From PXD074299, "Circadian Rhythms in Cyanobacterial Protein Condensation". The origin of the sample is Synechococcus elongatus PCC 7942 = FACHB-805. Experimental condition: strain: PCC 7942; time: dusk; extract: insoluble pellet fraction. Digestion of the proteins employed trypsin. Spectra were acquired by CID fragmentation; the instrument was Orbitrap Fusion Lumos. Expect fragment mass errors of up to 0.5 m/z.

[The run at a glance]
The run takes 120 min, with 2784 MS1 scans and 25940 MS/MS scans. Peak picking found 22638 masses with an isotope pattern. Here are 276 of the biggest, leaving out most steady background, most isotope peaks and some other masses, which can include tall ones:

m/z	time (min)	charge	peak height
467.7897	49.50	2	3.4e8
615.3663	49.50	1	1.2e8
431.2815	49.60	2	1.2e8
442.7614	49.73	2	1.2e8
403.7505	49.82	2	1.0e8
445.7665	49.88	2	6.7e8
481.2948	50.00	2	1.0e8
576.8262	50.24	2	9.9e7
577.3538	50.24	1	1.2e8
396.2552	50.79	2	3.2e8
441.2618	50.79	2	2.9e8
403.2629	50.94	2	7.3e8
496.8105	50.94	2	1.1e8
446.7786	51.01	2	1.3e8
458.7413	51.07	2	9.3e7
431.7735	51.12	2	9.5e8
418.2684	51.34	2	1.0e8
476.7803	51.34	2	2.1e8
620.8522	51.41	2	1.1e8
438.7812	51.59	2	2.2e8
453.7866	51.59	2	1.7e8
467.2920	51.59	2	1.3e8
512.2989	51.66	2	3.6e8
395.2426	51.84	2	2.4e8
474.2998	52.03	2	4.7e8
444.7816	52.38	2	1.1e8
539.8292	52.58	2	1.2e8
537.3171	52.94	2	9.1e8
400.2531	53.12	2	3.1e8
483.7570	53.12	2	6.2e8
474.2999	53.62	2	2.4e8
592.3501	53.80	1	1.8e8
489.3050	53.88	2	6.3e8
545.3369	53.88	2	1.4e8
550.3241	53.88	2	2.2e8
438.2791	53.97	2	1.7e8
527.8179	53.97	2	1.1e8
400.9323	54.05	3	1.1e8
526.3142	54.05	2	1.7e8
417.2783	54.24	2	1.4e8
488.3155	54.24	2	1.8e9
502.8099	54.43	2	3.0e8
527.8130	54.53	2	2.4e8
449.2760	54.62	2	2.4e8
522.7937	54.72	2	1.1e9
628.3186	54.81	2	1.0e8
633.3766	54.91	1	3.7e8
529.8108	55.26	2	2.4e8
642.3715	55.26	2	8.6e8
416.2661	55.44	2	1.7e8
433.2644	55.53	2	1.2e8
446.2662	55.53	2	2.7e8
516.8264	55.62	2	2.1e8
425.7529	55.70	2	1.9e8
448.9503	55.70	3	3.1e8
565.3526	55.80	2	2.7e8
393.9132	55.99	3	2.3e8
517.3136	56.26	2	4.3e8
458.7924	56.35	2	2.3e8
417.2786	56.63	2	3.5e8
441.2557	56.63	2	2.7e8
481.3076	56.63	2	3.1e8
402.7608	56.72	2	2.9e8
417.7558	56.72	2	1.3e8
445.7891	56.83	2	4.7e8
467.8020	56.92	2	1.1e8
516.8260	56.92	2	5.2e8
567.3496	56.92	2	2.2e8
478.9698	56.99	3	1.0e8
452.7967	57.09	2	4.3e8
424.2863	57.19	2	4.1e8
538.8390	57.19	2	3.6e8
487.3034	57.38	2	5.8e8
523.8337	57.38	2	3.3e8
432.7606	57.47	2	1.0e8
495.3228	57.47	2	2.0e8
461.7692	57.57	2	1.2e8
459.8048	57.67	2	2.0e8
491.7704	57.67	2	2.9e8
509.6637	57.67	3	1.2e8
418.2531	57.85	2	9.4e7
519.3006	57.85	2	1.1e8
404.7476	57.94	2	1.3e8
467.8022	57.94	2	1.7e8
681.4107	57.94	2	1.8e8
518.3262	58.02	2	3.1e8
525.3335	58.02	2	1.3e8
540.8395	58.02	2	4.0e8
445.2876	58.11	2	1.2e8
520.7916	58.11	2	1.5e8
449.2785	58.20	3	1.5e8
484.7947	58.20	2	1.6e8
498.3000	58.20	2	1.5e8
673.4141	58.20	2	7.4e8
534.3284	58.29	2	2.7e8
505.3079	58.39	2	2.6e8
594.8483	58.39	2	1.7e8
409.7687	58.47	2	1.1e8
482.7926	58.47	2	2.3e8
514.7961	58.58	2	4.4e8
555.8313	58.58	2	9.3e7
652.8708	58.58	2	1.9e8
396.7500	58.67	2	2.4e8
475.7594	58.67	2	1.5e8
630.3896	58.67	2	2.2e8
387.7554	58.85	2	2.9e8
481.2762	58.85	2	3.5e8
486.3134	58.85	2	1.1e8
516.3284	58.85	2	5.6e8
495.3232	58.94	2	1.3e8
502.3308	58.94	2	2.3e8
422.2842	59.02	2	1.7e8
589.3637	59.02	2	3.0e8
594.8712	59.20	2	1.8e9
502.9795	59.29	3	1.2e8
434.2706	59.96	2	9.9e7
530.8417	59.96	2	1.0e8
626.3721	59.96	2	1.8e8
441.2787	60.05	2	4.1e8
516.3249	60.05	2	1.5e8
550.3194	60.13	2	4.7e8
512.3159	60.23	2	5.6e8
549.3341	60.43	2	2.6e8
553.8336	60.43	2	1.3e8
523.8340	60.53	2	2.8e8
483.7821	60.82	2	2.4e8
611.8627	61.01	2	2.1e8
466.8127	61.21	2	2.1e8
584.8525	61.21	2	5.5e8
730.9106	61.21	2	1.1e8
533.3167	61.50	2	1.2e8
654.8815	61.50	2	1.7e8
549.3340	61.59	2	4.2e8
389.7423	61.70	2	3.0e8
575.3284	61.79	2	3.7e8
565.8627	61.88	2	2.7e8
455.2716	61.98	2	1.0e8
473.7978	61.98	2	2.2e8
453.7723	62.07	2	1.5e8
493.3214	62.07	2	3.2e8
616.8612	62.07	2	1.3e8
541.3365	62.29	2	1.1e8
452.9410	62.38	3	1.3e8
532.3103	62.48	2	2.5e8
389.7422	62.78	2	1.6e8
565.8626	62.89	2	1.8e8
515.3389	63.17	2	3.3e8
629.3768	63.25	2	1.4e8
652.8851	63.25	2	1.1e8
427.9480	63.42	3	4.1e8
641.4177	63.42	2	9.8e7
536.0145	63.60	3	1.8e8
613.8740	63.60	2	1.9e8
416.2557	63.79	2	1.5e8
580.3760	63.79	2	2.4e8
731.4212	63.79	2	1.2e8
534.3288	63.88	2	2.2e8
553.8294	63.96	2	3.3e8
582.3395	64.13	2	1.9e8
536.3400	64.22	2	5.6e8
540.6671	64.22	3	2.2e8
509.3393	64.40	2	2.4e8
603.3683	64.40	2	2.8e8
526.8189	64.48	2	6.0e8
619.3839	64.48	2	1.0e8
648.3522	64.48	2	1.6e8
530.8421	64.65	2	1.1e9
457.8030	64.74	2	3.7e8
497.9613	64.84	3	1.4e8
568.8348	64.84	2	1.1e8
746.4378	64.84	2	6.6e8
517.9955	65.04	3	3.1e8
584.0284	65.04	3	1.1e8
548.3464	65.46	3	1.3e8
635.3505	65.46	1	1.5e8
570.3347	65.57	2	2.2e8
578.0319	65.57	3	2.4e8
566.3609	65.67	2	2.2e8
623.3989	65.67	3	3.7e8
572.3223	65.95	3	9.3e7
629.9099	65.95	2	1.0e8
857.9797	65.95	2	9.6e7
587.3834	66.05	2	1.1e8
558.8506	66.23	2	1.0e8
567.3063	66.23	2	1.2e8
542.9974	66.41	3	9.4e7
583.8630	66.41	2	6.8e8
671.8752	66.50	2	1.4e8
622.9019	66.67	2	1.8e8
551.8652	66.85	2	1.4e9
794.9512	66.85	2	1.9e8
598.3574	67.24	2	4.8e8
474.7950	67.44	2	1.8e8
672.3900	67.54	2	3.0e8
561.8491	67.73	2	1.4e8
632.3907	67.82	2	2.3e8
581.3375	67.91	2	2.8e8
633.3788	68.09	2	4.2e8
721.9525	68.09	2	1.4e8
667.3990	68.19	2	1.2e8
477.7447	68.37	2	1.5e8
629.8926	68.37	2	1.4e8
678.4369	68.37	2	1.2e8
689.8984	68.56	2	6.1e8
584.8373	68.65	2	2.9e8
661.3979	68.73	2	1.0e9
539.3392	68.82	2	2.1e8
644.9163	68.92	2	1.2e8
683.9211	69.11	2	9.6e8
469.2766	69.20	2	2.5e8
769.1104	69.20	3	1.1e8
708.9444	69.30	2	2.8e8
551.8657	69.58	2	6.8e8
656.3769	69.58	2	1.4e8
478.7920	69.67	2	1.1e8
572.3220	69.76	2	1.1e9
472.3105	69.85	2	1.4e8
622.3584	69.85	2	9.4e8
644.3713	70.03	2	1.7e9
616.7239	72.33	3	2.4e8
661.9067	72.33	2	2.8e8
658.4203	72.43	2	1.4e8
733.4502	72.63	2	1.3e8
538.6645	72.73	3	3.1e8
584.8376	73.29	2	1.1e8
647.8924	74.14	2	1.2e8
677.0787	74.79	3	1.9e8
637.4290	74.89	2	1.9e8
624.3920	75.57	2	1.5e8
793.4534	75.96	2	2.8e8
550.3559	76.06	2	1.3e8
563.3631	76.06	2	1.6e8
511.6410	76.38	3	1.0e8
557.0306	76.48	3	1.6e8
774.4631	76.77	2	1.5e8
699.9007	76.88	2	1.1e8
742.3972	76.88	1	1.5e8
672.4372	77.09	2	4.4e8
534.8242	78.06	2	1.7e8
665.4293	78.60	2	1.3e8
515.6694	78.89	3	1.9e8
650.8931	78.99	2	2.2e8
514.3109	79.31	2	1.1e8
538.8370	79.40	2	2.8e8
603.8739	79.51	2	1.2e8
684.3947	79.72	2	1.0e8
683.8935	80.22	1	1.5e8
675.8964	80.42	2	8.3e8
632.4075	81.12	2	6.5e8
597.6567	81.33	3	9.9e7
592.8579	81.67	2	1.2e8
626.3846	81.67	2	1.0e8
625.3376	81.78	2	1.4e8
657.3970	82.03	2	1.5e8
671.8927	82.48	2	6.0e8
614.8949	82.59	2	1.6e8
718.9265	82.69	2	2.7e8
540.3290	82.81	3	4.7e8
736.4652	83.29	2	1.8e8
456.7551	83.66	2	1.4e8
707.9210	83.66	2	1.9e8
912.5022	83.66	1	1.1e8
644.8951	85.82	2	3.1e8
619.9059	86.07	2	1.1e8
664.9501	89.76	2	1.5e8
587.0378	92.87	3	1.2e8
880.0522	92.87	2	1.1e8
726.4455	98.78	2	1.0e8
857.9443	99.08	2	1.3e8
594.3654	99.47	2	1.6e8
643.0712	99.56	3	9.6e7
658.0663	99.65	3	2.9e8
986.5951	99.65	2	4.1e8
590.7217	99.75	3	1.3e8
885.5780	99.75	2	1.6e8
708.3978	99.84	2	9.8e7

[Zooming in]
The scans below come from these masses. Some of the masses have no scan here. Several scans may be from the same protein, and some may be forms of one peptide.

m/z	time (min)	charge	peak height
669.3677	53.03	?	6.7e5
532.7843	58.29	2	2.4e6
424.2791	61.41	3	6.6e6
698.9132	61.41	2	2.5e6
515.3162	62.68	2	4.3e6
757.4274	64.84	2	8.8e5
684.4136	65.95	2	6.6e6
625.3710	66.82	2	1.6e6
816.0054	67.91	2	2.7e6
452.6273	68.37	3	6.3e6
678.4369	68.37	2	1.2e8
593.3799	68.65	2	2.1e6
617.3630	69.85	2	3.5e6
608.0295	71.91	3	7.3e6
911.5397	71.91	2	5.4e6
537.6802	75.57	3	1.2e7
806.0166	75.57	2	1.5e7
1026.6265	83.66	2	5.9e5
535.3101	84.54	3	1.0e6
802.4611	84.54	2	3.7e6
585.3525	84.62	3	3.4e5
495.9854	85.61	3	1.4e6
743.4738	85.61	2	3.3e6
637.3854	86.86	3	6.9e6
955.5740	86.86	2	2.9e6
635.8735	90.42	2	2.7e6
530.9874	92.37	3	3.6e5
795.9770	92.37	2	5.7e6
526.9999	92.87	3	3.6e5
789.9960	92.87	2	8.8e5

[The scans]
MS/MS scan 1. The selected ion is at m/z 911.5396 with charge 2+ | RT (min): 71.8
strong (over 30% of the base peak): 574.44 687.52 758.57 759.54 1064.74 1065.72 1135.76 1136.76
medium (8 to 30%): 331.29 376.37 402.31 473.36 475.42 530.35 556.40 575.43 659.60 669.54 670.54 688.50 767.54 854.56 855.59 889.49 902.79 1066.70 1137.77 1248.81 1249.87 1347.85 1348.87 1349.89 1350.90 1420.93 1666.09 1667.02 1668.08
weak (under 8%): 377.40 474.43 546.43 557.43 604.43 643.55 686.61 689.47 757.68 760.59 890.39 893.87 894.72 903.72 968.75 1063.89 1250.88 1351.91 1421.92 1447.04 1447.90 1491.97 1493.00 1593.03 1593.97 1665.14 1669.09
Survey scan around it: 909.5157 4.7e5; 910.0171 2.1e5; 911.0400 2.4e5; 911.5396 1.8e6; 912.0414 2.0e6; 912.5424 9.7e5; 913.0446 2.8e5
Peaks accounted for:
| m/z | ion |
|---|---|
| 331.29 | b1 |
| 376.37 | y1 |
| 377.40 | y1 M+1 |
| 402.31 | b2 |
| 473.36 | b3 |
| 474.43 | b3 M+1 |
| 475.42 | y2 |
| 546.43 | a4 |
| 556.40 | b4-H2O |
| 574.44 | b4 |
| 575.43 | b4 M+1 |
| 604.43 | y3 |
| 659.60 | a5 |
| 669.54 | b5-H2O |
| 670.54 | b5-H2O M+1 |
| 687.52 | b5 |
| 688.50 | b5 M+1 |
| 758.57 | b6 |
| 759.54 | b6 M+1 |
| 767.54 | y4 |
| 854.56 | y5 |
| 902.79 | p-H2O++ |
| 968.75 | b8 |
| 1064.74 | y7 |
| 1065.72 | y7 M+1 |
| 1135.76 | y8 |
| 1136.76 | y8 M+1 |
| 1248.81 | y9 |
| 1249.87 | y9 M+1 |
| 1347.85 | b11 |
| 1348.87 | b11 M+1 |
| 1349.89 | y10 |
| 1350.90 | y10 M+1 |
| 1420.93 | y11 |
| 1421.92 | y11 M+1 |
| 1447.04 | b12 |
| 1447.90 | b12 M+1 |
| 1491.97 | y12 |
| 1493.00 | y12 M+1 |
ID: (+229.16)-TAATIAPISYEVK(+229.16)
Posterior probability: 0.99

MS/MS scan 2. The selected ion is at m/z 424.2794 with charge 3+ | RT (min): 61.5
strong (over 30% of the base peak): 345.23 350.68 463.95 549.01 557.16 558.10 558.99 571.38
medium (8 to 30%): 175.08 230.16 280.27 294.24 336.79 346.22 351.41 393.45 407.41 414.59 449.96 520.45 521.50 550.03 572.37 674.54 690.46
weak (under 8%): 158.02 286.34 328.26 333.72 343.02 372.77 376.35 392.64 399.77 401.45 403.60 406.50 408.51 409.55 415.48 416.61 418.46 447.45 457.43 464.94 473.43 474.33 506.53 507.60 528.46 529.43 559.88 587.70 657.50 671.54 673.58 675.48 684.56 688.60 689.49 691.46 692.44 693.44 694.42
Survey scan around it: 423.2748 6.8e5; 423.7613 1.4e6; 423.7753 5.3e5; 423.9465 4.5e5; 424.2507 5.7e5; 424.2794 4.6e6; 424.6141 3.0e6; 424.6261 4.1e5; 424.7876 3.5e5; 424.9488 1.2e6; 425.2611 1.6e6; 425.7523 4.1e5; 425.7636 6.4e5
Peaks accounted for:
| m/z | ion |
|---|---|
| 175.08 | y1 |
| 294.24 | b1++ |
| 345.23 | y3 |
| 350.68 | b2++ |
| 463.95 | b4++ |
| 520.45 | b5++ |
| 549.01 | b6++ |
| 571.38 | y5 |
| 572.37 | y5 M+1 |
ID: (+229.16)-K(+229.16)LPEIGR
Posterior probability: 0.99

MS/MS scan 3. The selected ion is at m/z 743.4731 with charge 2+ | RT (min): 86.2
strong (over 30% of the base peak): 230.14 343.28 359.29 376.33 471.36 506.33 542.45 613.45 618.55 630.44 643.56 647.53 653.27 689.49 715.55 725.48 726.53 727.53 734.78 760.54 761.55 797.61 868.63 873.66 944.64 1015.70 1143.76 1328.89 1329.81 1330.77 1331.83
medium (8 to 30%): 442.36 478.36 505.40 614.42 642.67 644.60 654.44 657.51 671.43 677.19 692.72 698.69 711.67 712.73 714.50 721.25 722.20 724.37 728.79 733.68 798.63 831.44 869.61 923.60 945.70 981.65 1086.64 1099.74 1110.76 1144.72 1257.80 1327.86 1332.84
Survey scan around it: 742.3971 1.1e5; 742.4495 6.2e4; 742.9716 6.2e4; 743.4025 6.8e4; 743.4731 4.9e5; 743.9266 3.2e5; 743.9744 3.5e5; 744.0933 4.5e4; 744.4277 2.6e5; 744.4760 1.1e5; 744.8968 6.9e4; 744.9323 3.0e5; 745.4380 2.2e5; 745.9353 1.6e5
Peaks accounted for:
| m/z | ion |
|---|---|
| 343.28 | b1 |
| 376.33 | y1 |
| 471.36 | b2 |
| 505.40 | y2 |
| 542.45 | b3 |
| 613.45 | b4 |
| 614.42 | b4 M+1 |
| 618.55 | y3 |
| 671.43 | y4-H2O |
| 689.49 | y4 |
| 726.53 | b5 |
| 727.53 | b5 M+1 |
| 734.78 | p-H2O++ |
| 760.54 | y5 |
| 761.55 | y5 M+1 |
| 797.61 | b6 |
| 798.63 | b6 M+1 |
| 868.63 | b7 |
| 869.61 | b7 M+1 |
| 873.66 | y6 |
| 944.64 | y7 |
| 945.70 | y7 M+1 |
| 981.65 | b8 |
| 1015.70 | y8 |
| 1110.76 | b9 |
| 1143.76 | y9 |
| 1144.72 | y9 M+1 |
ID: (+229.16)-LQAAIAALEK(+229.16)
Posterior probability: 0.99

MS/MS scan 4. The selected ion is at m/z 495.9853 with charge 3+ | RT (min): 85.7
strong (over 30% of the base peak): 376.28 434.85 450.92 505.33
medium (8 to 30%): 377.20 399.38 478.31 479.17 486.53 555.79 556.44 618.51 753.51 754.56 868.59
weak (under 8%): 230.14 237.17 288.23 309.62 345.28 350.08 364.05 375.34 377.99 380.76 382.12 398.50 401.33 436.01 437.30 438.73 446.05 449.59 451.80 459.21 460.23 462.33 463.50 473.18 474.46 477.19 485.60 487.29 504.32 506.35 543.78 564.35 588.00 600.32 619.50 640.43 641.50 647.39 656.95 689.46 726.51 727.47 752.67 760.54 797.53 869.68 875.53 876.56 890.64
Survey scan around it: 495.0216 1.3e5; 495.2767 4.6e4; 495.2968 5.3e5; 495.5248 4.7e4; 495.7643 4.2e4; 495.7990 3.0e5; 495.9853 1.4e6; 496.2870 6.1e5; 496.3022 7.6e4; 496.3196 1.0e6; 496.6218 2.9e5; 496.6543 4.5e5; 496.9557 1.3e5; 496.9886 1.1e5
The same neutral mass as scan 3, at another charge. Recurring here: scan 3's b5, b6, b7, y1, y2, y3, y4 and y5.
Peaks accounted for:
| m/z | ion |
|---|---|
| 376.28 | y1 |
| 377.20 | y1 M+1 |
| 380.76 | y5++ |
| 399.38 | b6++ |
| 434.85 | b7++ |
| 505.33 | y2 |
| 506.35 | y2 M+1 |
| 555.79 | b9++ |
| 618.51 | y3 |
| 619.50 | y3 M+1 |
| 689.46 | y4 |
| 726.51 | b5 |
| 760.54 | y5 |
| 797.53 | b6 |
| 868.59 | b7 |
| 869.68 | b7 M+1 |
ID: (+229.16)-LQAAIAALEK(+229.16)
Posterior probability: 0.99

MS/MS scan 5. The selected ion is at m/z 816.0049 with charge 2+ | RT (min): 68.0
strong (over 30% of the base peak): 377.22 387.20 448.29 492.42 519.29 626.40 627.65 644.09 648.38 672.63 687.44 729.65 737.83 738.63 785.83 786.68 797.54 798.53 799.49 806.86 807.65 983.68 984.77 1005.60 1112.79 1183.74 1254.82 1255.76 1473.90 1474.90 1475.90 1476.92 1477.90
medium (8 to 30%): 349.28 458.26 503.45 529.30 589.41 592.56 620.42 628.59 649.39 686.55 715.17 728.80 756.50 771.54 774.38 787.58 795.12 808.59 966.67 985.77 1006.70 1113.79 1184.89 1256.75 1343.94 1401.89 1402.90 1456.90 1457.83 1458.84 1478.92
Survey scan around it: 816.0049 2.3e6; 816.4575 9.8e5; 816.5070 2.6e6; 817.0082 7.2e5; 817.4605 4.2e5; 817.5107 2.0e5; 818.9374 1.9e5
Peaks accounted for:
| m/z | ion |
|---|---|
| 349.28 | a1 |
| 377.22 | b1 |
| 448.29 | b2 |
| 492.42 | y7++ |
| 503.45 | b5++ |
| 519.29 | b3 |
| 529.30 | y5 |
| 592.56 | y9++ |
| 620.42 | a4 |
| 626.40 | y6 |
| 644.09 | b8++ |
| 648.38 | b4 |
| 649.39 | b4 M+1 |
| 672.63 | b9++ |
| 806.86 | p-H2O++ |
| 966.67 | y7-NH3 |
| 983.68 | y7 |
| 984.77 | y7 M+1 |
| 1005.60 | b5 |
| 1006.70 | b5 M+1 |
| 1112.79 | y8 |
| 1113.79 | y8 M+1 |
| 1183.74 | y9 |
| 1184.89 | y9 M+1 |
| 1254.82 | y10 |
| 1255.76 | y10 M+1 |
| 1343.94 | b9 |
| 1456.90 | b10 |
| 1457.83 | b10 M+1 |
ID: (+229.16)-FAAEK(+229.16)PLAGIR
Posterior probability: 0.99

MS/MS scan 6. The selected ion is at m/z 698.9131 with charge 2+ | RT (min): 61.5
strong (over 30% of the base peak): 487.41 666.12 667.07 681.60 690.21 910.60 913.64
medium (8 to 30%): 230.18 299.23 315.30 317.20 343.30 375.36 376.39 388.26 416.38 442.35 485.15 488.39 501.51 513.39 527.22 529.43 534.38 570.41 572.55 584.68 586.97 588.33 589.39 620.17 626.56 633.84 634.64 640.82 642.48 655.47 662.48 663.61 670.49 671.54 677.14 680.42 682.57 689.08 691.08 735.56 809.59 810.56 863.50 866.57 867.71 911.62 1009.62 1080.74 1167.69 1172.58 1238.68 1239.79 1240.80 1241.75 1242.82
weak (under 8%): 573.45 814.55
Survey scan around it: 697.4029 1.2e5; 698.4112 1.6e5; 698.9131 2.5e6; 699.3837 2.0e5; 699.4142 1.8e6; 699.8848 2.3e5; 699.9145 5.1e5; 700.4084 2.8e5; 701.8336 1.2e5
Peaks accounted for:
| m/z | ion |
|---|---|
| 317.20 | b1 |
| 376.39 | y1 |
| 388.26 | b2 |
| 487.41 | b3 |
| 534.38 | y3 |
| 570.41 | b4-H2O |
| 588.33 | b4 |
| 589.39 | b4 M+1 |
| 662.48 | y4 |
| 690.21 | p-H2O++ |
| 735.56 | b5 |
| 809.59 | y5 |
| 863.50 | b6 |
| 910.60 | y6 |
| 911.62 | y6 M+1 |
| 1009.62 | y7 |
| 1080.74 | y8 |
ID: (+229.16)-SAVTFQGTK(+229.16)
Posterior probability: 0.99

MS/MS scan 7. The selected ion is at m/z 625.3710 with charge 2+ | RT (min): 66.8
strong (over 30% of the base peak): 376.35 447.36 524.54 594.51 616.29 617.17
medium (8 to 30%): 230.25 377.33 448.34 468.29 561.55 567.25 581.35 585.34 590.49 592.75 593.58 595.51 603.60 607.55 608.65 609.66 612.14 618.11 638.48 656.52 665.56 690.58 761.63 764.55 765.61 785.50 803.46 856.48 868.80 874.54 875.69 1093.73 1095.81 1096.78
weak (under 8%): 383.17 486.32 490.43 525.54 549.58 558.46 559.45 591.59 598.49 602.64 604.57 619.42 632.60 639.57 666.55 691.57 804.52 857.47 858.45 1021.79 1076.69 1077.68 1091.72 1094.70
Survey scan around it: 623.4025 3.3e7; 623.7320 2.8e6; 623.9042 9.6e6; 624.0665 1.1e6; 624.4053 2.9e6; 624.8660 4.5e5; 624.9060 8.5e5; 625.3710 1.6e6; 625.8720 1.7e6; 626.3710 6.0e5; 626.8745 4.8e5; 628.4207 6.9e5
Peaks accounted for:
| m/z | ion |
|---|---|
| 376.35 | y1 |
| 377.33 | y1 M+1 |
| 447.36 | y2 |
| 448.34 | y2 M+1 |
| 468.29 | b5-H2O |
| 486.32 | b5 |
| 524.54 | y8++ |
| 585.34 | b6 |
| 594.51 | y3 |
| 595.51 | y3 M+1 |
| 616.29 | p-H2O++ |
| 638.48 | b7-H2O |
| 639.57 | b7-H2O M+1 |
| 656.52 | b7 |
| 665.56 | y4 |
| 666.55 | y4 M+1 |
| 764.55 | y5 |
| 765.61 | y5 M+1 |
| 785.50 | b8-H2O |
| 803.46 | b8 |
| 804.52 | b8 M+1 |
| 856.48 | b9-H2O |
| 857.47 | b9-H2O M+1 |
| 874.54 | b9 |
| 875.69 | b9 M+1 |
ID: TTPSVVAFAK(+229.16)
Posterior probability: 0.99

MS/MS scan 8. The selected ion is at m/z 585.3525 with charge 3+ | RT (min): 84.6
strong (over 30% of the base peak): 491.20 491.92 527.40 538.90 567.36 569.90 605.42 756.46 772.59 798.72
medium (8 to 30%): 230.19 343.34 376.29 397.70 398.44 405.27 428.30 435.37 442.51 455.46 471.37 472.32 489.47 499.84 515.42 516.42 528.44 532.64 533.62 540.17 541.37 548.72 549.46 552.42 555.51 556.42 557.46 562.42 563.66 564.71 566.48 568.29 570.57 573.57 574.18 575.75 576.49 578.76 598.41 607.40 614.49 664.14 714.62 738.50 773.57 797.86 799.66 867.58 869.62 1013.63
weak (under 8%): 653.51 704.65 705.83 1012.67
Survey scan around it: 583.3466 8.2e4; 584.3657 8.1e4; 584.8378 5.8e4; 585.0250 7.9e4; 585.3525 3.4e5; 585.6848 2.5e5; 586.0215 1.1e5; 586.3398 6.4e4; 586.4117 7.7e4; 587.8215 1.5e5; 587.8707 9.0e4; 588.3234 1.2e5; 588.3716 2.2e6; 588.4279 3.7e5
Peaks accounted for:
| m/z | ion |
|---|---|
| 428.30 | y4 |
| 499.84 | y10++ or b7++ |
| 527.40 | y5 |
| 555.51 | b3 |
| 569.90 | b9-H2O++ |
| 598.41 | y6 |
| 605.42 | b10-H2O++ |
| 614.49 | b10++ or a4 |
| 664.14 | b11++ |
| 704.65 | y14-H2O++ |
| 738.50 | b5-H2O or y8-H2O |
| 756.46 | y8 or b5 |
| 869.62 | b6 |
ID: (+229.16)-VLLSNLEGTAVT(-18.01)AVR
Posterior probability: 0.75
Runners-up: other (confidence 0.25)

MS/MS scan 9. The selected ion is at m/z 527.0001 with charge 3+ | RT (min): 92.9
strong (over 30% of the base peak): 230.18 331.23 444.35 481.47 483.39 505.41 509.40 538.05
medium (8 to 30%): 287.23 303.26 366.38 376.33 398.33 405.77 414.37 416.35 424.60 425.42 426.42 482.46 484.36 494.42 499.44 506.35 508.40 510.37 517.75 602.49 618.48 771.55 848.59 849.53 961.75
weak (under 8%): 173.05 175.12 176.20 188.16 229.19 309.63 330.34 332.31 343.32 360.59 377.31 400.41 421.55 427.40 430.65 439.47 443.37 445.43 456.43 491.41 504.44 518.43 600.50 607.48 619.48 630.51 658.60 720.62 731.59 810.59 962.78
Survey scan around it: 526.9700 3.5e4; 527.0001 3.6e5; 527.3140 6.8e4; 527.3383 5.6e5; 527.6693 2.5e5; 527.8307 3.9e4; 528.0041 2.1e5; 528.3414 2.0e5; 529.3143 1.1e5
Peaks accounted for:
| m/z | ion |
|---|---|
| 366.38 | y4++ |
| 376.33 | y1 |
| 377.31 | y1 M+1 |
| 481.47 | b6++ |
| 494.42 | b2 |
| 505.41 | y2 |
| 506.35 | y2 M+1 |
| 538.05 | b7++ |
| 600.50 | y3-H2O |
| 602.49 | b8++ |
| 607.48 | b3 |
| 618.48 | y3 |
| 619.48 | y3 M+1 |
| 720.62 | b4 |
| 731.59 | y4 |
| 848.59 | b5 |
| 849.53 | b5 M+1 |
| 961.75 | b6 |
| 962.78 | b6 M+1 |
ID: (+229.16)-YTLIQILEK(+229.16)
Posterior probability: 0.99

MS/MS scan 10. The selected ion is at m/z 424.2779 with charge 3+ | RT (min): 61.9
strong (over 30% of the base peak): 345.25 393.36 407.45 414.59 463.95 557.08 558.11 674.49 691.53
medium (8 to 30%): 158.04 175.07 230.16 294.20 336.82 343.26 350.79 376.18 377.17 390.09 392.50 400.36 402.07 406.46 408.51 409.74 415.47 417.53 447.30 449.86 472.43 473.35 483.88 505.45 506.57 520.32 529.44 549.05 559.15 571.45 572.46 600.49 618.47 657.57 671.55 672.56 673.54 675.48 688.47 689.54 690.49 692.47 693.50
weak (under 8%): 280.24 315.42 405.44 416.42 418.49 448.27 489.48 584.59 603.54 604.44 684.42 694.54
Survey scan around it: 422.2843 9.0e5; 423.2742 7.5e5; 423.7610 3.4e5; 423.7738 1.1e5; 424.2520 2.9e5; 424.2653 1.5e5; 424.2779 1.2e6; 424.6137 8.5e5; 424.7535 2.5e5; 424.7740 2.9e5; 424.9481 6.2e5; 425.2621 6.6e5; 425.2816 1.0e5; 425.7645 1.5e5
The same precursor as scan 2 and at about the same time. The peaks in common include that scan's b1++, b2++, b4++, b5++, b6++, y1, y3 and y5.
Peaks accounted for:
| m/z | ion |
|---|---|
| 175.07 | y1 |
| 294.20 | b1++ |
| 345.25 | y3 |
| 350.79 | b2++ |
| 463.95 | b4++ |
| 520.32 | b5++ |
| 549.05 | b6++ |
| 571.45 | y5 |
| 572.46 | y5 M+1 |
| 684.42 | y6 |
ID: (+229.16)-K(+229.16)LPEIGR
Posterior probability: 0.90

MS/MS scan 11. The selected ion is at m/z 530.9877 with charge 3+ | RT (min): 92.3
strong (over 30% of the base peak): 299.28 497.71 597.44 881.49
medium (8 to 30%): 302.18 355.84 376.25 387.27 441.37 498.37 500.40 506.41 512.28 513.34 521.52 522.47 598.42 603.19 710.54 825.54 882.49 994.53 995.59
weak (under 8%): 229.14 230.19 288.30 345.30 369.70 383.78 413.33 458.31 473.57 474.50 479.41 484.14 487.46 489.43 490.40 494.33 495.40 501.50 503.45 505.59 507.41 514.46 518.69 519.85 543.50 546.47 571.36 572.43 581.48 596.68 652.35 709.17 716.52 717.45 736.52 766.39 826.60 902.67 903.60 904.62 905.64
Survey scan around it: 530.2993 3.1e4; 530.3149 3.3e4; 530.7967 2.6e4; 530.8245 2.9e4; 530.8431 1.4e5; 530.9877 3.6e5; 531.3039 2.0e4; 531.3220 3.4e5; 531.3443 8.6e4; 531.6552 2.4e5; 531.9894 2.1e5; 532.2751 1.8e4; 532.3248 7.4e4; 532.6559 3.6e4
Peaks accounted for:
| m/z | ion |
|---|---|
| 288.30 | y2 |
| 299.28 | y5++ |
| 302.18 | b3++ |
| 355.84 | y6++ |
| 387.27 | y3 |
| 413.33 | y7++ |
| 441.37 | b5++ |
| 497.71 | b6++ |
| 500.40 | y4 |
| 501.50 | y4 M+1 |
| 506.41 | b2 |
| 507.41 | b2 M+1 |
| 543.50 | y9++ |
| 546.47 | b7++ |
| 597.44 | y5 |
| 598.42 | y5 M+1 |
| 603.19 | b8++ |
| 710.54 | y6 |
| 766.39 | b4 |
| 825.54 | y7 |
| 826.60 | y7 M+1 |
| 881.49 | b5 |
| 882.49 | b5 M+1 |
| 994.53 | b6 |
| 995.59 | b6 M+1 |
ID: (+229.16)-LYPYDLPLVLR
Posterior probability: 0.99

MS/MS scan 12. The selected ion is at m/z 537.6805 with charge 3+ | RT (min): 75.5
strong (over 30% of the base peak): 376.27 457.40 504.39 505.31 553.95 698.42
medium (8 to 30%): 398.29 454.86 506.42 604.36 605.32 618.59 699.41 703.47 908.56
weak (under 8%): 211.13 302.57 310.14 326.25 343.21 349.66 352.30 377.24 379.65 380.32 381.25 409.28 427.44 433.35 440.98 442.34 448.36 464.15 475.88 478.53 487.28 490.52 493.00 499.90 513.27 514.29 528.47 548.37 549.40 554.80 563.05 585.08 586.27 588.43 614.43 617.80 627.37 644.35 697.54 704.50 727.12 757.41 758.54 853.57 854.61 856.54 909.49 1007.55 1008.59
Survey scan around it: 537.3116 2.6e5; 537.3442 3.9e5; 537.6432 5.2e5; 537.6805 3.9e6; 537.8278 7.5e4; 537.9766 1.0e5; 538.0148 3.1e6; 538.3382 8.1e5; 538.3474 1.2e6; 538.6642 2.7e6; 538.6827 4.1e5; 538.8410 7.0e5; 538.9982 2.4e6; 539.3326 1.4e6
Peaks accounted for:
| m/z | ion |
|---|---|
| 352.30 | y4++ |
| 376.27 | y1 |
| 377.24 | y1 M+1 |
| 398.29 | b6++ or b2-NH3 |
| 454.86 | b7++ |
| 457.40 | y6++ |
| 487.28 | y2-H2O |
| 493.00 | y7++ |
| 504.39 | b8++ |
| 505.31 | y2 |
| 506.42 | y2 M+1 |
| 553.95 | b9++ |
| 604.36 | y3 |
| 605.32 | y3 M+1 |
| 618.59 | b10++ |
| 627.37 | b4 |
| 698.42 | b5 |
| 699.41 | b5 M+1 |
| 703.47 | y4 |
| 704.50 | y4 M+1 |
| 908.56 | b7 |
| 909.49 | b7 M+1 |
| 1007.55 | b8 |
| 1008.59 | b8 M+1 |
ID: (+229.16)-ANLVAPIVVEK(+229.16)
Posterior probability: 0.99

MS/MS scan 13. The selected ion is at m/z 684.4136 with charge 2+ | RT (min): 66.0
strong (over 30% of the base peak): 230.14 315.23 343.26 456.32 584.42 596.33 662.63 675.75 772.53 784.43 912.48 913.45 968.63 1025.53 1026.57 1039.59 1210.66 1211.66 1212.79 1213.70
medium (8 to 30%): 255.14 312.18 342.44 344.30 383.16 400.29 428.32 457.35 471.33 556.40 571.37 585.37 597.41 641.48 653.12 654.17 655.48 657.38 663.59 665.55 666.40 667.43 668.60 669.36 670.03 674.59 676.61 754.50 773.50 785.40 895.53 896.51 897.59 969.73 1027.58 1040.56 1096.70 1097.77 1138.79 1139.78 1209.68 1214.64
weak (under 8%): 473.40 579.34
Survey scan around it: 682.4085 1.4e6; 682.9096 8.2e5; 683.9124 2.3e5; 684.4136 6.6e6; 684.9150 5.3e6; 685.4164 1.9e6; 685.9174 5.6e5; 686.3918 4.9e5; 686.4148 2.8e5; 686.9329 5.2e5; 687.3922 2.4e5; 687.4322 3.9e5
Peaks accounted for:
| m/z | ion |
|---|---|
| 255.14 | y2-NH3 |
| 312.18 | y3-NH3 |
| 315.23 | a1 |
| 342.44 | y7++ |
| 343.26 | b1 |
| 383.16 | y4-NH3 |
| 400.29 | y4 |
| 428.32 | a2 |
| 456.32 | b2 |
| 457.35 | b2 M+1 |
| 556.40 | a3 |
| 579.34 | y6-NH3 |
| 584.42 | b3 |
| 585.37 | b3 M+1 |
| 596.33 | y6 |
| 597.41 | y6 M+1 |
| 657.38 | a4 |
| 666.40 | y7-NH3 |
| 675.75 | p-H2O++ |
| 754.50 | b5-H2O |
| 772.53 | b5 |
| 773.50 | b5 M+1 |
| 784.43 | y8 |
| 785.40 | y8 M+1 |
| 912.48 | y9 |
| 913.45 | y9 M+1 |
| 968.63 | b7 |
| 969.73 | b7 M+1 |
| 1025.53 | y10 |
| 1026.57 | y10 M+1 |
| 1039.59 | b8 |
| 1040.56 | b8 M+1 |
| 1096.70 | b9 |
| 1097.77 | b9 M+1 |
ID: (+229.16)-LLQTSPVAGPR
Posterior probability: 0.99

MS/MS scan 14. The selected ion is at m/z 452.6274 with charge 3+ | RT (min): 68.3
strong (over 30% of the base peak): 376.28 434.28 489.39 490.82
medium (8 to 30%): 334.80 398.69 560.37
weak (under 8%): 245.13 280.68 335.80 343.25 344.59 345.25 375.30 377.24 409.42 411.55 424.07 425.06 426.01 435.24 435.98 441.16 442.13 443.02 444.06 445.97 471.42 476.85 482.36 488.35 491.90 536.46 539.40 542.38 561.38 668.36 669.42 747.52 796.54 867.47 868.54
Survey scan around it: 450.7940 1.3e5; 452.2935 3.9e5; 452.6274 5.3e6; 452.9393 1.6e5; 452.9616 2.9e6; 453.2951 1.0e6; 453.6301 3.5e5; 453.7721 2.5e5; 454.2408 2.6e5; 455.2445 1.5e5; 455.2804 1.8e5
Peaks accounted for:
| m/z | ion |
|---|---|
| 280.68 | y3++ |
| 334.80 | b4++ |
| 343.25 | b1 |
| 344.59 | y4++ |
| 376.28 | y1 |
| 377.24 | y1 M+1 |
| 398.69 | b5++ |
| 434.28 | b6++ |
| 489.39 | y2 |
| 490.82 | b7++ |
| 539.40 | b3 |
| 560.37 | y3 |
| 561.38 | y3 M+1 |
| 668.36 | b4 |
| 669.42 | b4 M+1 |
| 796.54 | b5 |
| 867.47 | b6 |
| 868.54 | b6 M+1 |
ID: (+229.16)-IPVEQAIK(+229.16)
Posterior probability: 0.99

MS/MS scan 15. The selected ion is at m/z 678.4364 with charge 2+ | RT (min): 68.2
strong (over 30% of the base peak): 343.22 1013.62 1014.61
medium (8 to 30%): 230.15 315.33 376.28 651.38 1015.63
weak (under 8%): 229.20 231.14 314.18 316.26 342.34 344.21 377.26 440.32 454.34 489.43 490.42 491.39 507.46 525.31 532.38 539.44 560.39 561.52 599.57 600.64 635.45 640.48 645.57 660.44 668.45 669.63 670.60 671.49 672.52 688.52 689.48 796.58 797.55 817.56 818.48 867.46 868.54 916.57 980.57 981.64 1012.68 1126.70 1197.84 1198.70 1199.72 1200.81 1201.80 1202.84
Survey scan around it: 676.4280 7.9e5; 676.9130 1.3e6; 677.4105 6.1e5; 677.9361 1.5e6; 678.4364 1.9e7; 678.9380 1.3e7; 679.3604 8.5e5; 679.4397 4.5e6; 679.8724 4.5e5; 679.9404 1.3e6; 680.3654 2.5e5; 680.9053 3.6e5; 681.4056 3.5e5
The same neutral mass as scan 14, in a different charge state and at about the same time. Shared peaks include scan 14's b1, b4, b5, b6, y1, y2 and y3.
Peaks accounted for:
| m/z | ion |
|---|---|
| 315.33 | a1 |
| 343.22 | b1 |
| 376.28 | y1 |
| 377.26 | y1 M+1 |
| 440.32 | b2 |
| 489.43 | y2 |
| 490.42 | y2 M+1 |
| 507.46 | y7++ |
| 560.39 | y3 |
| 561.52 | y3 M+1 |
| 651.38 | b4-NH3 |
| 668.45 | b4 |
| 688.52 | y4 |
| 689.48 | y4 M+1 |
| 796.58 | b5 |
| 797.55 | b5 M+1 |
| 817.56 | y5 |
| 818.48 | y5 M+1 |
| 867.46 | b6 |
| 868.54 | b6 M+1 |
| 980.57 | b7 |
| 981.64 | b7 M+1 |
| 1013.62 | y7 |
| 1014.61 | y7 M+1 |
ID: (+229.16)-IPVEQAIK(+229.16)
Posterior probability: 0.99

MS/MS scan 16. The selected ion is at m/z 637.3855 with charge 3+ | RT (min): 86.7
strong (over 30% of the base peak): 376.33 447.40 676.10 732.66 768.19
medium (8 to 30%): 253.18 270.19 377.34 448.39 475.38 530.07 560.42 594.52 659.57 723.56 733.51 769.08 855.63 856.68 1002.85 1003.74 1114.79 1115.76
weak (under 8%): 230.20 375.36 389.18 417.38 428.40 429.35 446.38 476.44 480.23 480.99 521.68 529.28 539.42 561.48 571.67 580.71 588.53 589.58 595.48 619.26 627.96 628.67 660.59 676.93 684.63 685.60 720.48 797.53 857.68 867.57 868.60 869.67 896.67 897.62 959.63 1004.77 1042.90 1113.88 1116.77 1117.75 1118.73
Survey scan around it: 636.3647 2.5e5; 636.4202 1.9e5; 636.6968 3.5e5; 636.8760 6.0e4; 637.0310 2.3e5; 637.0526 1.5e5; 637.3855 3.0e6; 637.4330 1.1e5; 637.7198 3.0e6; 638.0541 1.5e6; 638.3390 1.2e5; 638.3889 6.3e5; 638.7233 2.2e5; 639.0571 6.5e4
Peaks accounted for:
| m/z | ion |
|---|---|
| 376.33 | y1 |
| 377.34 | y1 M+1 |
| 429.35 | y2-H2O |
| 447.40 | y2 |
| 448.39 | y2 M+1 |
| 530.07 | b8++ |
| 539.42 | b3-H2O |
| 560.42 | y3 |
| 561.48 | y3 M+1 |
| 594.52 | b9++ |
| 676.10 | b10++ |
| 720.48 | b4 |
| 723.56 | y4 |
| 732.66 | b11++ |
| 768.19 | b12++ |
| 959.63 | b7 |
ID: (+229.16)-TIIYPAAVEYLAK(+229.16)
Posterior probability: 0.99

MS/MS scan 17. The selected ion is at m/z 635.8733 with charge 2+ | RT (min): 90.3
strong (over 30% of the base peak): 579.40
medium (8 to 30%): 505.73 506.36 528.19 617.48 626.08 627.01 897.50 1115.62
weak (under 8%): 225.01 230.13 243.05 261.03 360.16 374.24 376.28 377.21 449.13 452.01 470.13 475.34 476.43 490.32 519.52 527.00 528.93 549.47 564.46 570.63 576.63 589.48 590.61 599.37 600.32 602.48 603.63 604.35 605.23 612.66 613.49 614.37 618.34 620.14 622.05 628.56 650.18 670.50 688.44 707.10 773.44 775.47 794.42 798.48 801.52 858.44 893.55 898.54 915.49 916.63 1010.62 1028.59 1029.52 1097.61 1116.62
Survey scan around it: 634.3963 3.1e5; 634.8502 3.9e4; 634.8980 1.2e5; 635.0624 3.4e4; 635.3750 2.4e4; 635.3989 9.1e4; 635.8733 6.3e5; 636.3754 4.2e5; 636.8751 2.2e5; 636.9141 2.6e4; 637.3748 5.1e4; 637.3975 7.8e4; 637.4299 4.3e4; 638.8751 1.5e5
Peaks accounted for:
| m/z | ion |
|---|---|
| 225.01 | y2-H2O |
| 243.05 | y2 |
| 627.01 | p-H2O++ |
| 670.50 | b4-H2O |
| 688.44 | b4 |
| 801.52 | b5 |
| 858.44 | b6 |
| 897.50 | b7-H2O |
| 898.54 | b7-H2O M+1 |
| 915.49 | b7 |
| 916.63 | b7 M+1 |
| 1010.62 | b8-H2O |
| 1028.59 | b8 |
| 1029.52 | b8 M+1 |
| 1115.62 | b9 |
| 1116.62 | b9 M+1 |
ID: (+229.16)-ILTMLGGLSH
Posterior probability: 0.99

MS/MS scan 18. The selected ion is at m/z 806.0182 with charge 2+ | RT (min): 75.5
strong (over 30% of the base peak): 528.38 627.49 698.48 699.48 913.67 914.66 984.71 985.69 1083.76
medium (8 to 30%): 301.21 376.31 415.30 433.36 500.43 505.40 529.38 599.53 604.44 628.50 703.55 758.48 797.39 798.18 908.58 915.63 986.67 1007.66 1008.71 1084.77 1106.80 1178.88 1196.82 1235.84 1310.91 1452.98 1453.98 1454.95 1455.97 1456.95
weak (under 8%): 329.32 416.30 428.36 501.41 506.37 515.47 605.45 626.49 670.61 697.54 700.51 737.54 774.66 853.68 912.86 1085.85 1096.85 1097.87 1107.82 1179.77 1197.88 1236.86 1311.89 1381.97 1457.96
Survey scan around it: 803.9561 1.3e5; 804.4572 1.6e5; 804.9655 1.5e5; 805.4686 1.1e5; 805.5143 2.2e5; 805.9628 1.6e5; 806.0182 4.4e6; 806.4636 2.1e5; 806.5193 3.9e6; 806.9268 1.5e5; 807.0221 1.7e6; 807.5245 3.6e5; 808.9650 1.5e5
Same neutral mass as scan 12, in a different charge state and at about the same time. The peaks in common include scan 12's b4, b5, b7, b8, y1, y2, y3 and y4.
Peaks accounted for:
| m/z | ion |
|---|---|
| 301.21 | b1 |
| 376.31 | y1 |
| 415.30 | b2 |
| 416.30 | b2 M+1 |
| 500.43 | a3 |
| 505.40 | y2 |
| 506.37 | y2 M+1 |
| 528.38 | b3 |
| 529.38 | b3 M+1 |
| 604.44 | y3 |
| 605.45 | y3 M+1 |
| 627.49 | b4 |
| 628.50 | b4 M+1 |
| 698.48 | b5 |
| 699.48 | b5 M+1 |
| 703.55 | y4 |
| 797.39 | p-H2O++ |
| 908.58 | b7 |
| 913.67 | y6 |
| 914.66 | y6 M+1 |
| 984.71 | y7 |
| 985.69 | y7 M+1 |
| 1007.66 | b8 |
| 1008.71 | b8 M+1 |
| 1083.76 | y8 |
| 1084.77 | y8 M+1 |
| 1106.80 | b9 |
| 1107.82 | b9 M+1 |
| 1178.88 | y9-H2O |
| 1196.82 | y9 |
| 1197.88 | y9 M+1 |
| 1235.84 | b10 |
| 1236.86 | b10 M+1 |
| 1310.91 | y10 |
| 1311.89 | y10 M+1 |
ID: (+229.16)-ANLVAPIVVEK(+229.16)
Posterior probability: 0.99

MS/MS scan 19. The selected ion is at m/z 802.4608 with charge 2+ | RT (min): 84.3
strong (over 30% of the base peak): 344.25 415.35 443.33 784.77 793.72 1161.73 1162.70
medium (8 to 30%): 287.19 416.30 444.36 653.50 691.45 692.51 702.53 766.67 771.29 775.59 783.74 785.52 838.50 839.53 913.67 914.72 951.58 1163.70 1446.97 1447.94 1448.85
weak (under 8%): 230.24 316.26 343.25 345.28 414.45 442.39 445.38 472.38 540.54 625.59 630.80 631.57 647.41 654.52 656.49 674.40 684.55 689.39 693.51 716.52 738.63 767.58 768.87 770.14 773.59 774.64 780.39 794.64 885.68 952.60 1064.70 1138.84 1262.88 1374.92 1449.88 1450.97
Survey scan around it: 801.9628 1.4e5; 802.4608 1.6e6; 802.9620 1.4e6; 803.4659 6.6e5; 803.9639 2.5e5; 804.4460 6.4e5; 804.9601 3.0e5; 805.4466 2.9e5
Peaks accounted for:
| m/z | ion |
|---|---|
| 287.19 | b1 |
| 316.26 | a2 |
| 344.25 | b2 |
| 415.35 | a3 |
| 443.33 | b3 |
| 444.36 | b3 M+1 |
| 540.54 | b4 |
| 625.59 | a5 |
| 653.50 | b5 |
| 654.52 | b5 M+1 |
| 674.40 | y6-NH3 |
| 691.45 | y6 |
| 692.51 | y6 M+1 |
| 738.63 | a6 |
| 766.67 | b6 |
| 767.58 | b6 M+1 |
| 793.72 | p-H2O++ |
| 838.50 | y7 |
| 839.53 | y7 M+1 |
| 885.68 | a7 |
| 913.67 | b7 |
| 914.72 | b7 M+1 |
| 951.58 | y8 |
| 952.60 | y8 M+1 |
| 1064.70 | y9 |
| 1138.84 | b9 |
| 1161.73 | y10 |
| 1162.70 | y10 M+1 |
ID: (+229.16)-GGVPIIFPQFSGR
Posterior probability: 0.99

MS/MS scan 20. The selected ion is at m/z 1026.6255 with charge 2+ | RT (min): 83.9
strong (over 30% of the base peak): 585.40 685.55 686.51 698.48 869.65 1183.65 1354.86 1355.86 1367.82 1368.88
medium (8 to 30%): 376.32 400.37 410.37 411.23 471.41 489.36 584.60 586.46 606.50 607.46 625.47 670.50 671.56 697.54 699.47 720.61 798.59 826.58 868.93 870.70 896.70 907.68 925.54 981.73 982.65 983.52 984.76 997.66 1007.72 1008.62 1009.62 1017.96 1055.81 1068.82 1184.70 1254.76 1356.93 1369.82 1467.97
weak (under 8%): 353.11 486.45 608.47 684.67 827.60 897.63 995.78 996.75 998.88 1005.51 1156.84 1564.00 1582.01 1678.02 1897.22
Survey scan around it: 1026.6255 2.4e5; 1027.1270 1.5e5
Peaks accounted for:
| m/z | ion |
|---|---|
| 376.32 | y1 |
| 400.37 | b2 |
| 471.41 | b3 or y2-H2O |
| 489.36 | y2 |
| 585.40 | b4 |
| 586.46 | b4 M+1 |
| 670.50 | a5 |
| 685.55 | y4 |
| 686.51 | y4 M+1 |
| 698.48 | b5 |
| 699.47 | b5 M+1 |
| 798.59 | y5 |
| 869.65 | y6 |
| 870.70 | y6 M+1 |
| 896.70 | b7 |
| 897.63 | b7 M+1 |
| 984.76 | y7 |
| 997.66 | b8 |
| 1017.96 | p-H2O++ |
| 1055.81 | y8 |
| 1156.84 | y9 |
| 1183.65 | b10 |
| 1184.70 | b10 M+1 |
| 1254.76 | b11 |
| 1354.86 | y11 |
| 1355.86 | y11 M+1 |
| 1367.82 | b12 |
| 1368.88 | b12 M+1 |
| 1467.97 | y12 |
| 1582.01 | y13 |
ID: (+229.16)-GLANLPTTADALPVLK(+229.16)
Posterior probability: 0.99

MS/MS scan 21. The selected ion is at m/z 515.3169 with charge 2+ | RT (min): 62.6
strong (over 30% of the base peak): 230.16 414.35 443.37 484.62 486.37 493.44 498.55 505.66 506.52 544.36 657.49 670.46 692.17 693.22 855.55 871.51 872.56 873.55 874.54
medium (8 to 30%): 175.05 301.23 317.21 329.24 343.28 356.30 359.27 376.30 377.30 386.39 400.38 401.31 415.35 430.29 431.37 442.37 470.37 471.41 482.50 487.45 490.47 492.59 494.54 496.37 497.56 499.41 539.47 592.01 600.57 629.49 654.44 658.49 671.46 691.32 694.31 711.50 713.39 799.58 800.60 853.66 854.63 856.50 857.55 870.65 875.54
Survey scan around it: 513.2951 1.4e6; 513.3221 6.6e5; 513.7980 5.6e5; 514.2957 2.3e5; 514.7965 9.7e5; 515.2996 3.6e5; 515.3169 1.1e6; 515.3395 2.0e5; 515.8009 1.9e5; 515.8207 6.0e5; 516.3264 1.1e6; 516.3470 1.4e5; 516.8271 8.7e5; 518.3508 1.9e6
Peaks accounted for:
| m/z | ion |
|---|---|
| 175.05 | y1 |
| 317.21 | b1 |
| 430.29 | b2 |
| 486.37 | y4 |
| 487.45 | y4 M+1 |
| 506.52 | p-H2O++ |
| 544.36 | b3 |
| 600.57 | y5 |
| 657.49 | b4 |
| 658.49 | b4 M+1 |
| 713.39 | y6 |
| 855.55 | b6 |
| 856.50 | b6 M+1 |
ID: (+229.16)-SINLPTR
Posterior probability: 0.95

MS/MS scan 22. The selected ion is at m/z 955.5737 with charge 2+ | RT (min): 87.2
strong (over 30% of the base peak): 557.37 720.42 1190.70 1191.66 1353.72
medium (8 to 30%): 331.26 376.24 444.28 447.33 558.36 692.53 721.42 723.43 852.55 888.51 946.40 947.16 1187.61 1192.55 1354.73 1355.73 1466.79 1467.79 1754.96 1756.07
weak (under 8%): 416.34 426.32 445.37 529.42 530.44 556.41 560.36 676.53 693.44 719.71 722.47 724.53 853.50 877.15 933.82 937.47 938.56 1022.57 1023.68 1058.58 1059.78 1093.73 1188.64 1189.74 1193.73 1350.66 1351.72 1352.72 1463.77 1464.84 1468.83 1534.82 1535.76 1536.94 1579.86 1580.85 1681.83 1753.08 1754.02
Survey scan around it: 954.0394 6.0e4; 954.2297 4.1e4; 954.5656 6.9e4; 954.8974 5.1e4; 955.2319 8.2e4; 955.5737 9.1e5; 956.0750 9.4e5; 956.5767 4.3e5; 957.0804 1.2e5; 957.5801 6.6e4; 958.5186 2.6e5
The same neutral mass as scan 16, in a different charge state and at about the same time. The peaks in common include scan 16's b4, y1, y2, y3 and y4.
Peaks accounted for:
| m/z | ion |
|---|---|
| 331.26 | b1 |
| 376.24 | y1 |
| 416.34 | a2 |
| 426.32 | b2-H2O |
| 444.28 | b2 |
| 445.37 | b2 M+1 |
| 447.33 | y2 |
| 529.42 | a3 |
| 557.37 | b3 |
| 558.36 | b3 M+1 |
| 560.36 | y3 |
| 692.53 | a4 |
| 720.42 | b4 |
| 721.42 | b4 M+1 |
| 723.43 | y4 |
| 724.53 | y4 M+1 |
| 852.55 | y5 |
| 853.50 | y5 M+1 |
| 888.51 | b6 |
| 946.40 | p-H2O++ |
| 1022.57 | y7 |
| 1023.68 | y7 M+1 |
| 1058.58 | b8 |
| 1059.78 | b8 M+1 |
| 1093.73 | y8 |
| 1187.61 | b9 |
| 1188.64 | b9 M+1 |
| 1190.70 | y9 |
| 1191.66 | y9 M+1 |
| 1350.66 | b10 |
| 1351.72 | b10 M+1 |
| 1353.72 | y10 |
| 1354.73 | y10 M+1 |
| 1463.77 | b11 |
| 1464.84 | b11 M+1 |
| 1466.79 | y11 |
| 1467.79 | y11 M+1 |
| 1534.82 | b12 |
| 1535.76 | b12 M+1 |
| 1579.86 | y12 |
ID: (+229.16)-TIIYPAAVEYLAK(+229.16)
Posterior probability: 0.99

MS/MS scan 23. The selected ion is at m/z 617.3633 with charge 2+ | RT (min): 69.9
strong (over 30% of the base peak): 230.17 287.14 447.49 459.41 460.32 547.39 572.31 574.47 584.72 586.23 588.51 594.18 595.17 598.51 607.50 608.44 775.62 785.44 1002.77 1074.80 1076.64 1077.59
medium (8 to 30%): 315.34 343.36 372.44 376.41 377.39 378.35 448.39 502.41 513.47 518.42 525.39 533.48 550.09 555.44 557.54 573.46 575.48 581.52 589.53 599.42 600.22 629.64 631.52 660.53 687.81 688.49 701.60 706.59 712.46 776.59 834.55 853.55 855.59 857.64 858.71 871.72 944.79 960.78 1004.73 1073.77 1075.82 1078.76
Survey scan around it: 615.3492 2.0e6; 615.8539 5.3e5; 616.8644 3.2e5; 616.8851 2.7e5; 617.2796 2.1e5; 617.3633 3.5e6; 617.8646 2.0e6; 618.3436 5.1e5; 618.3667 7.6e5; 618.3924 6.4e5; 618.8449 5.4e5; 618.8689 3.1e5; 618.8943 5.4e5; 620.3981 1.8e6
Peaks accounted for:
| m/z | ion |
|---|---|
| 377.39 | b1 |
| 459.41 | y3 |
| 460.32 | y3 M+1 |
| 547.39 | b3 |
| 574.47 | y4 |
| 575.48 | y4 M+1 |
| 660.53 | b4 |
| 775.62 | b5 |
| 776.59 | b5 M+1 |
| 857.64 | y7 |
ID: (+229.16)-FAVIDRQR
Posterior probability: 0.90

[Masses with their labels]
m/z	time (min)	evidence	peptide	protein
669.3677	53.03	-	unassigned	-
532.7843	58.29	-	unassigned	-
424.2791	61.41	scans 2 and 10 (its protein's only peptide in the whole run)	(+229.16)-K(+229.16)LPEIGR	tatA (rests on one peptide)
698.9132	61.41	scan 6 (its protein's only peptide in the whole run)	(+229.16)-SAVTFQGTK(+229.16)	Inner membrane protein-like (Q31MS2) (rests on one peptide)
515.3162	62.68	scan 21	(+229.16)-SINLPTR	DUF3370 domain-containing protein (Q31MT5)
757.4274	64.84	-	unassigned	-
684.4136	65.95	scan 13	(+229.16)-LLQTSPVAGPR	DUF3370 domain-containing protein (Q31MT5)
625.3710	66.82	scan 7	TTPSVVAFAK(+229.16)	dnaK2
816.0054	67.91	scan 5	(+229.16)-FAAEK(+229.16)PLAGIR	ahcY
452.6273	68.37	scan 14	(+229.16)-IPVEQAIK(+229.16)	dnaK2
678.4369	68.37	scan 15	(+229.16)-IPVEQAIK(+229.16)	dnaK2
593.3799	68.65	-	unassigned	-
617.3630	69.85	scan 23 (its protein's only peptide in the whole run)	(+229.16)-FAVIDRQR	phospholipase D (Q31RI5) (rests on one peptide)
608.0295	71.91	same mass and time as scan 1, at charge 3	(+229.16)-TAATIAPISYEVK(+229.16)	ahcY
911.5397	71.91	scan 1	(+229.16)-TAATIAPISYEVK(+229.16)	ahcY
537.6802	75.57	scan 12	(+229.16)-ANLVAPIVVEK(+229.16)	Methyl-accepting chemotaxis sensory transducer with phytochrome sensor (Q31PY1)
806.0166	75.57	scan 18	(+229.16)-ANLVAPIVVEK(+229.16)	Methyl-accepting chemotaxis sensory transducer with phytochrome sensor (Q31PY1)
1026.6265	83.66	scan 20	(+229.16)-GLANLPTTADALPVLK(+229.16)	Glutamate-ammonia ligase, glutamine synthetase type III (Q31RW8)
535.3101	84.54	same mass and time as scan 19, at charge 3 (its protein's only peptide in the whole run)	(+229.16)-GGVPIIFPQFSGR	Putative glucose-6-phosphate 1-epimerase (Q31PZ2) (rests on one peptide)
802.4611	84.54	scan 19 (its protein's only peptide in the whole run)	(+229.16)-GGVPIIFPQFSGR	Putative glucose-6-phosphate 1-epimerase (Q31PZ2) (rests on one peptide)
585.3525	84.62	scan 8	(+229.16)-VLLSNLEGTAVT(-18.01)AVR (uncertain)	rpoA, if the peptide is right
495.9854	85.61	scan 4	(+229.16)-LQAAIAALEK(+229.16)	Methyl-accepting chemotaxis sensory transducer with phytochrome sensor (Q31PY1)
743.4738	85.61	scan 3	(+229.16)-LQAAIAALEK(+229.16)	Methyl-accepting chemotaxis sensory transducer with phytochrome sensor (Q31PY1)
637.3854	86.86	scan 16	(+229.16)-TIIYPAAVEYLAK(+229.16)	Glutamate-ammonia ligase, glutamine synthetase type III (Q31RW8)
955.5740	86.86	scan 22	(+229.16)-TIIYPAAVEYLAK(+229.16)	Glutamate-ammonia ligase, glutamine synthetase type III (Q31RW8)
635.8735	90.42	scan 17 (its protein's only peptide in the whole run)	(+229.16)-ILTMLGGLSH	site-specific DNA-methyltransferase (adenine-specific) (Q31PC9) (rests on one peptide)
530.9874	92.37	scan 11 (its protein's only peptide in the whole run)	(+229.16)-LYPYDLPLVLR	ABC-type quaternary amine transporter (Q31ND3) (rests on one peptide)
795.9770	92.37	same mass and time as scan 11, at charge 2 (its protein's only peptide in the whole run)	(+229.16)-LYPYDLPLVLR	ABC-type quaternary amine transporter (Q31ND3) (rests on one peptide)
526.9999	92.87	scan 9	(+229.16)-YTLIQILEK(+229.16)	Uncharacterized protein (Q31PJ7)
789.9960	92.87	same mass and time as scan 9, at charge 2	(+229.16)-YTLIQILEK(+229.16)	Uncharacterized protein (Q31PJ7)

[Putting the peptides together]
- Scans 1 and 5: 2 peptides of Adenosylhomocysteinase (ahcY, Q31QL9). These scans cover residues 2-14 and 43-53 of its 426 residues.
- Scans 3, 4, 12 and 18: 2 peptides of Methyl-accepting chemotaxis sensory transducer with phytochrome sensor (Synpcc7942_0858, Q31PY1). These scans cover residues 139-148 and 484-494 of its 1406 residues.
- Scans 7, 14 and 15: 2 peptides of Chaperone protein dnaK2 (dnaK2, P50021). These scans cover residues 35-44 and 312-319 of its 634 residues.
- Scans 13 and 21: 2 peptides of DUF3370 domain-containing protein (Synpcc7942_1604, Q31MT5). These scans cover residues 154-160 and 228-238 of its 450 residues.
- Scans 16, 20 and 22: 2 peptides of Glutamate-ammonia ligase, glutamine synthetase type III (Synpcc7942_0169, Q31RW8). These scans cover residues 555-570 and 617-629 of its 723 residues.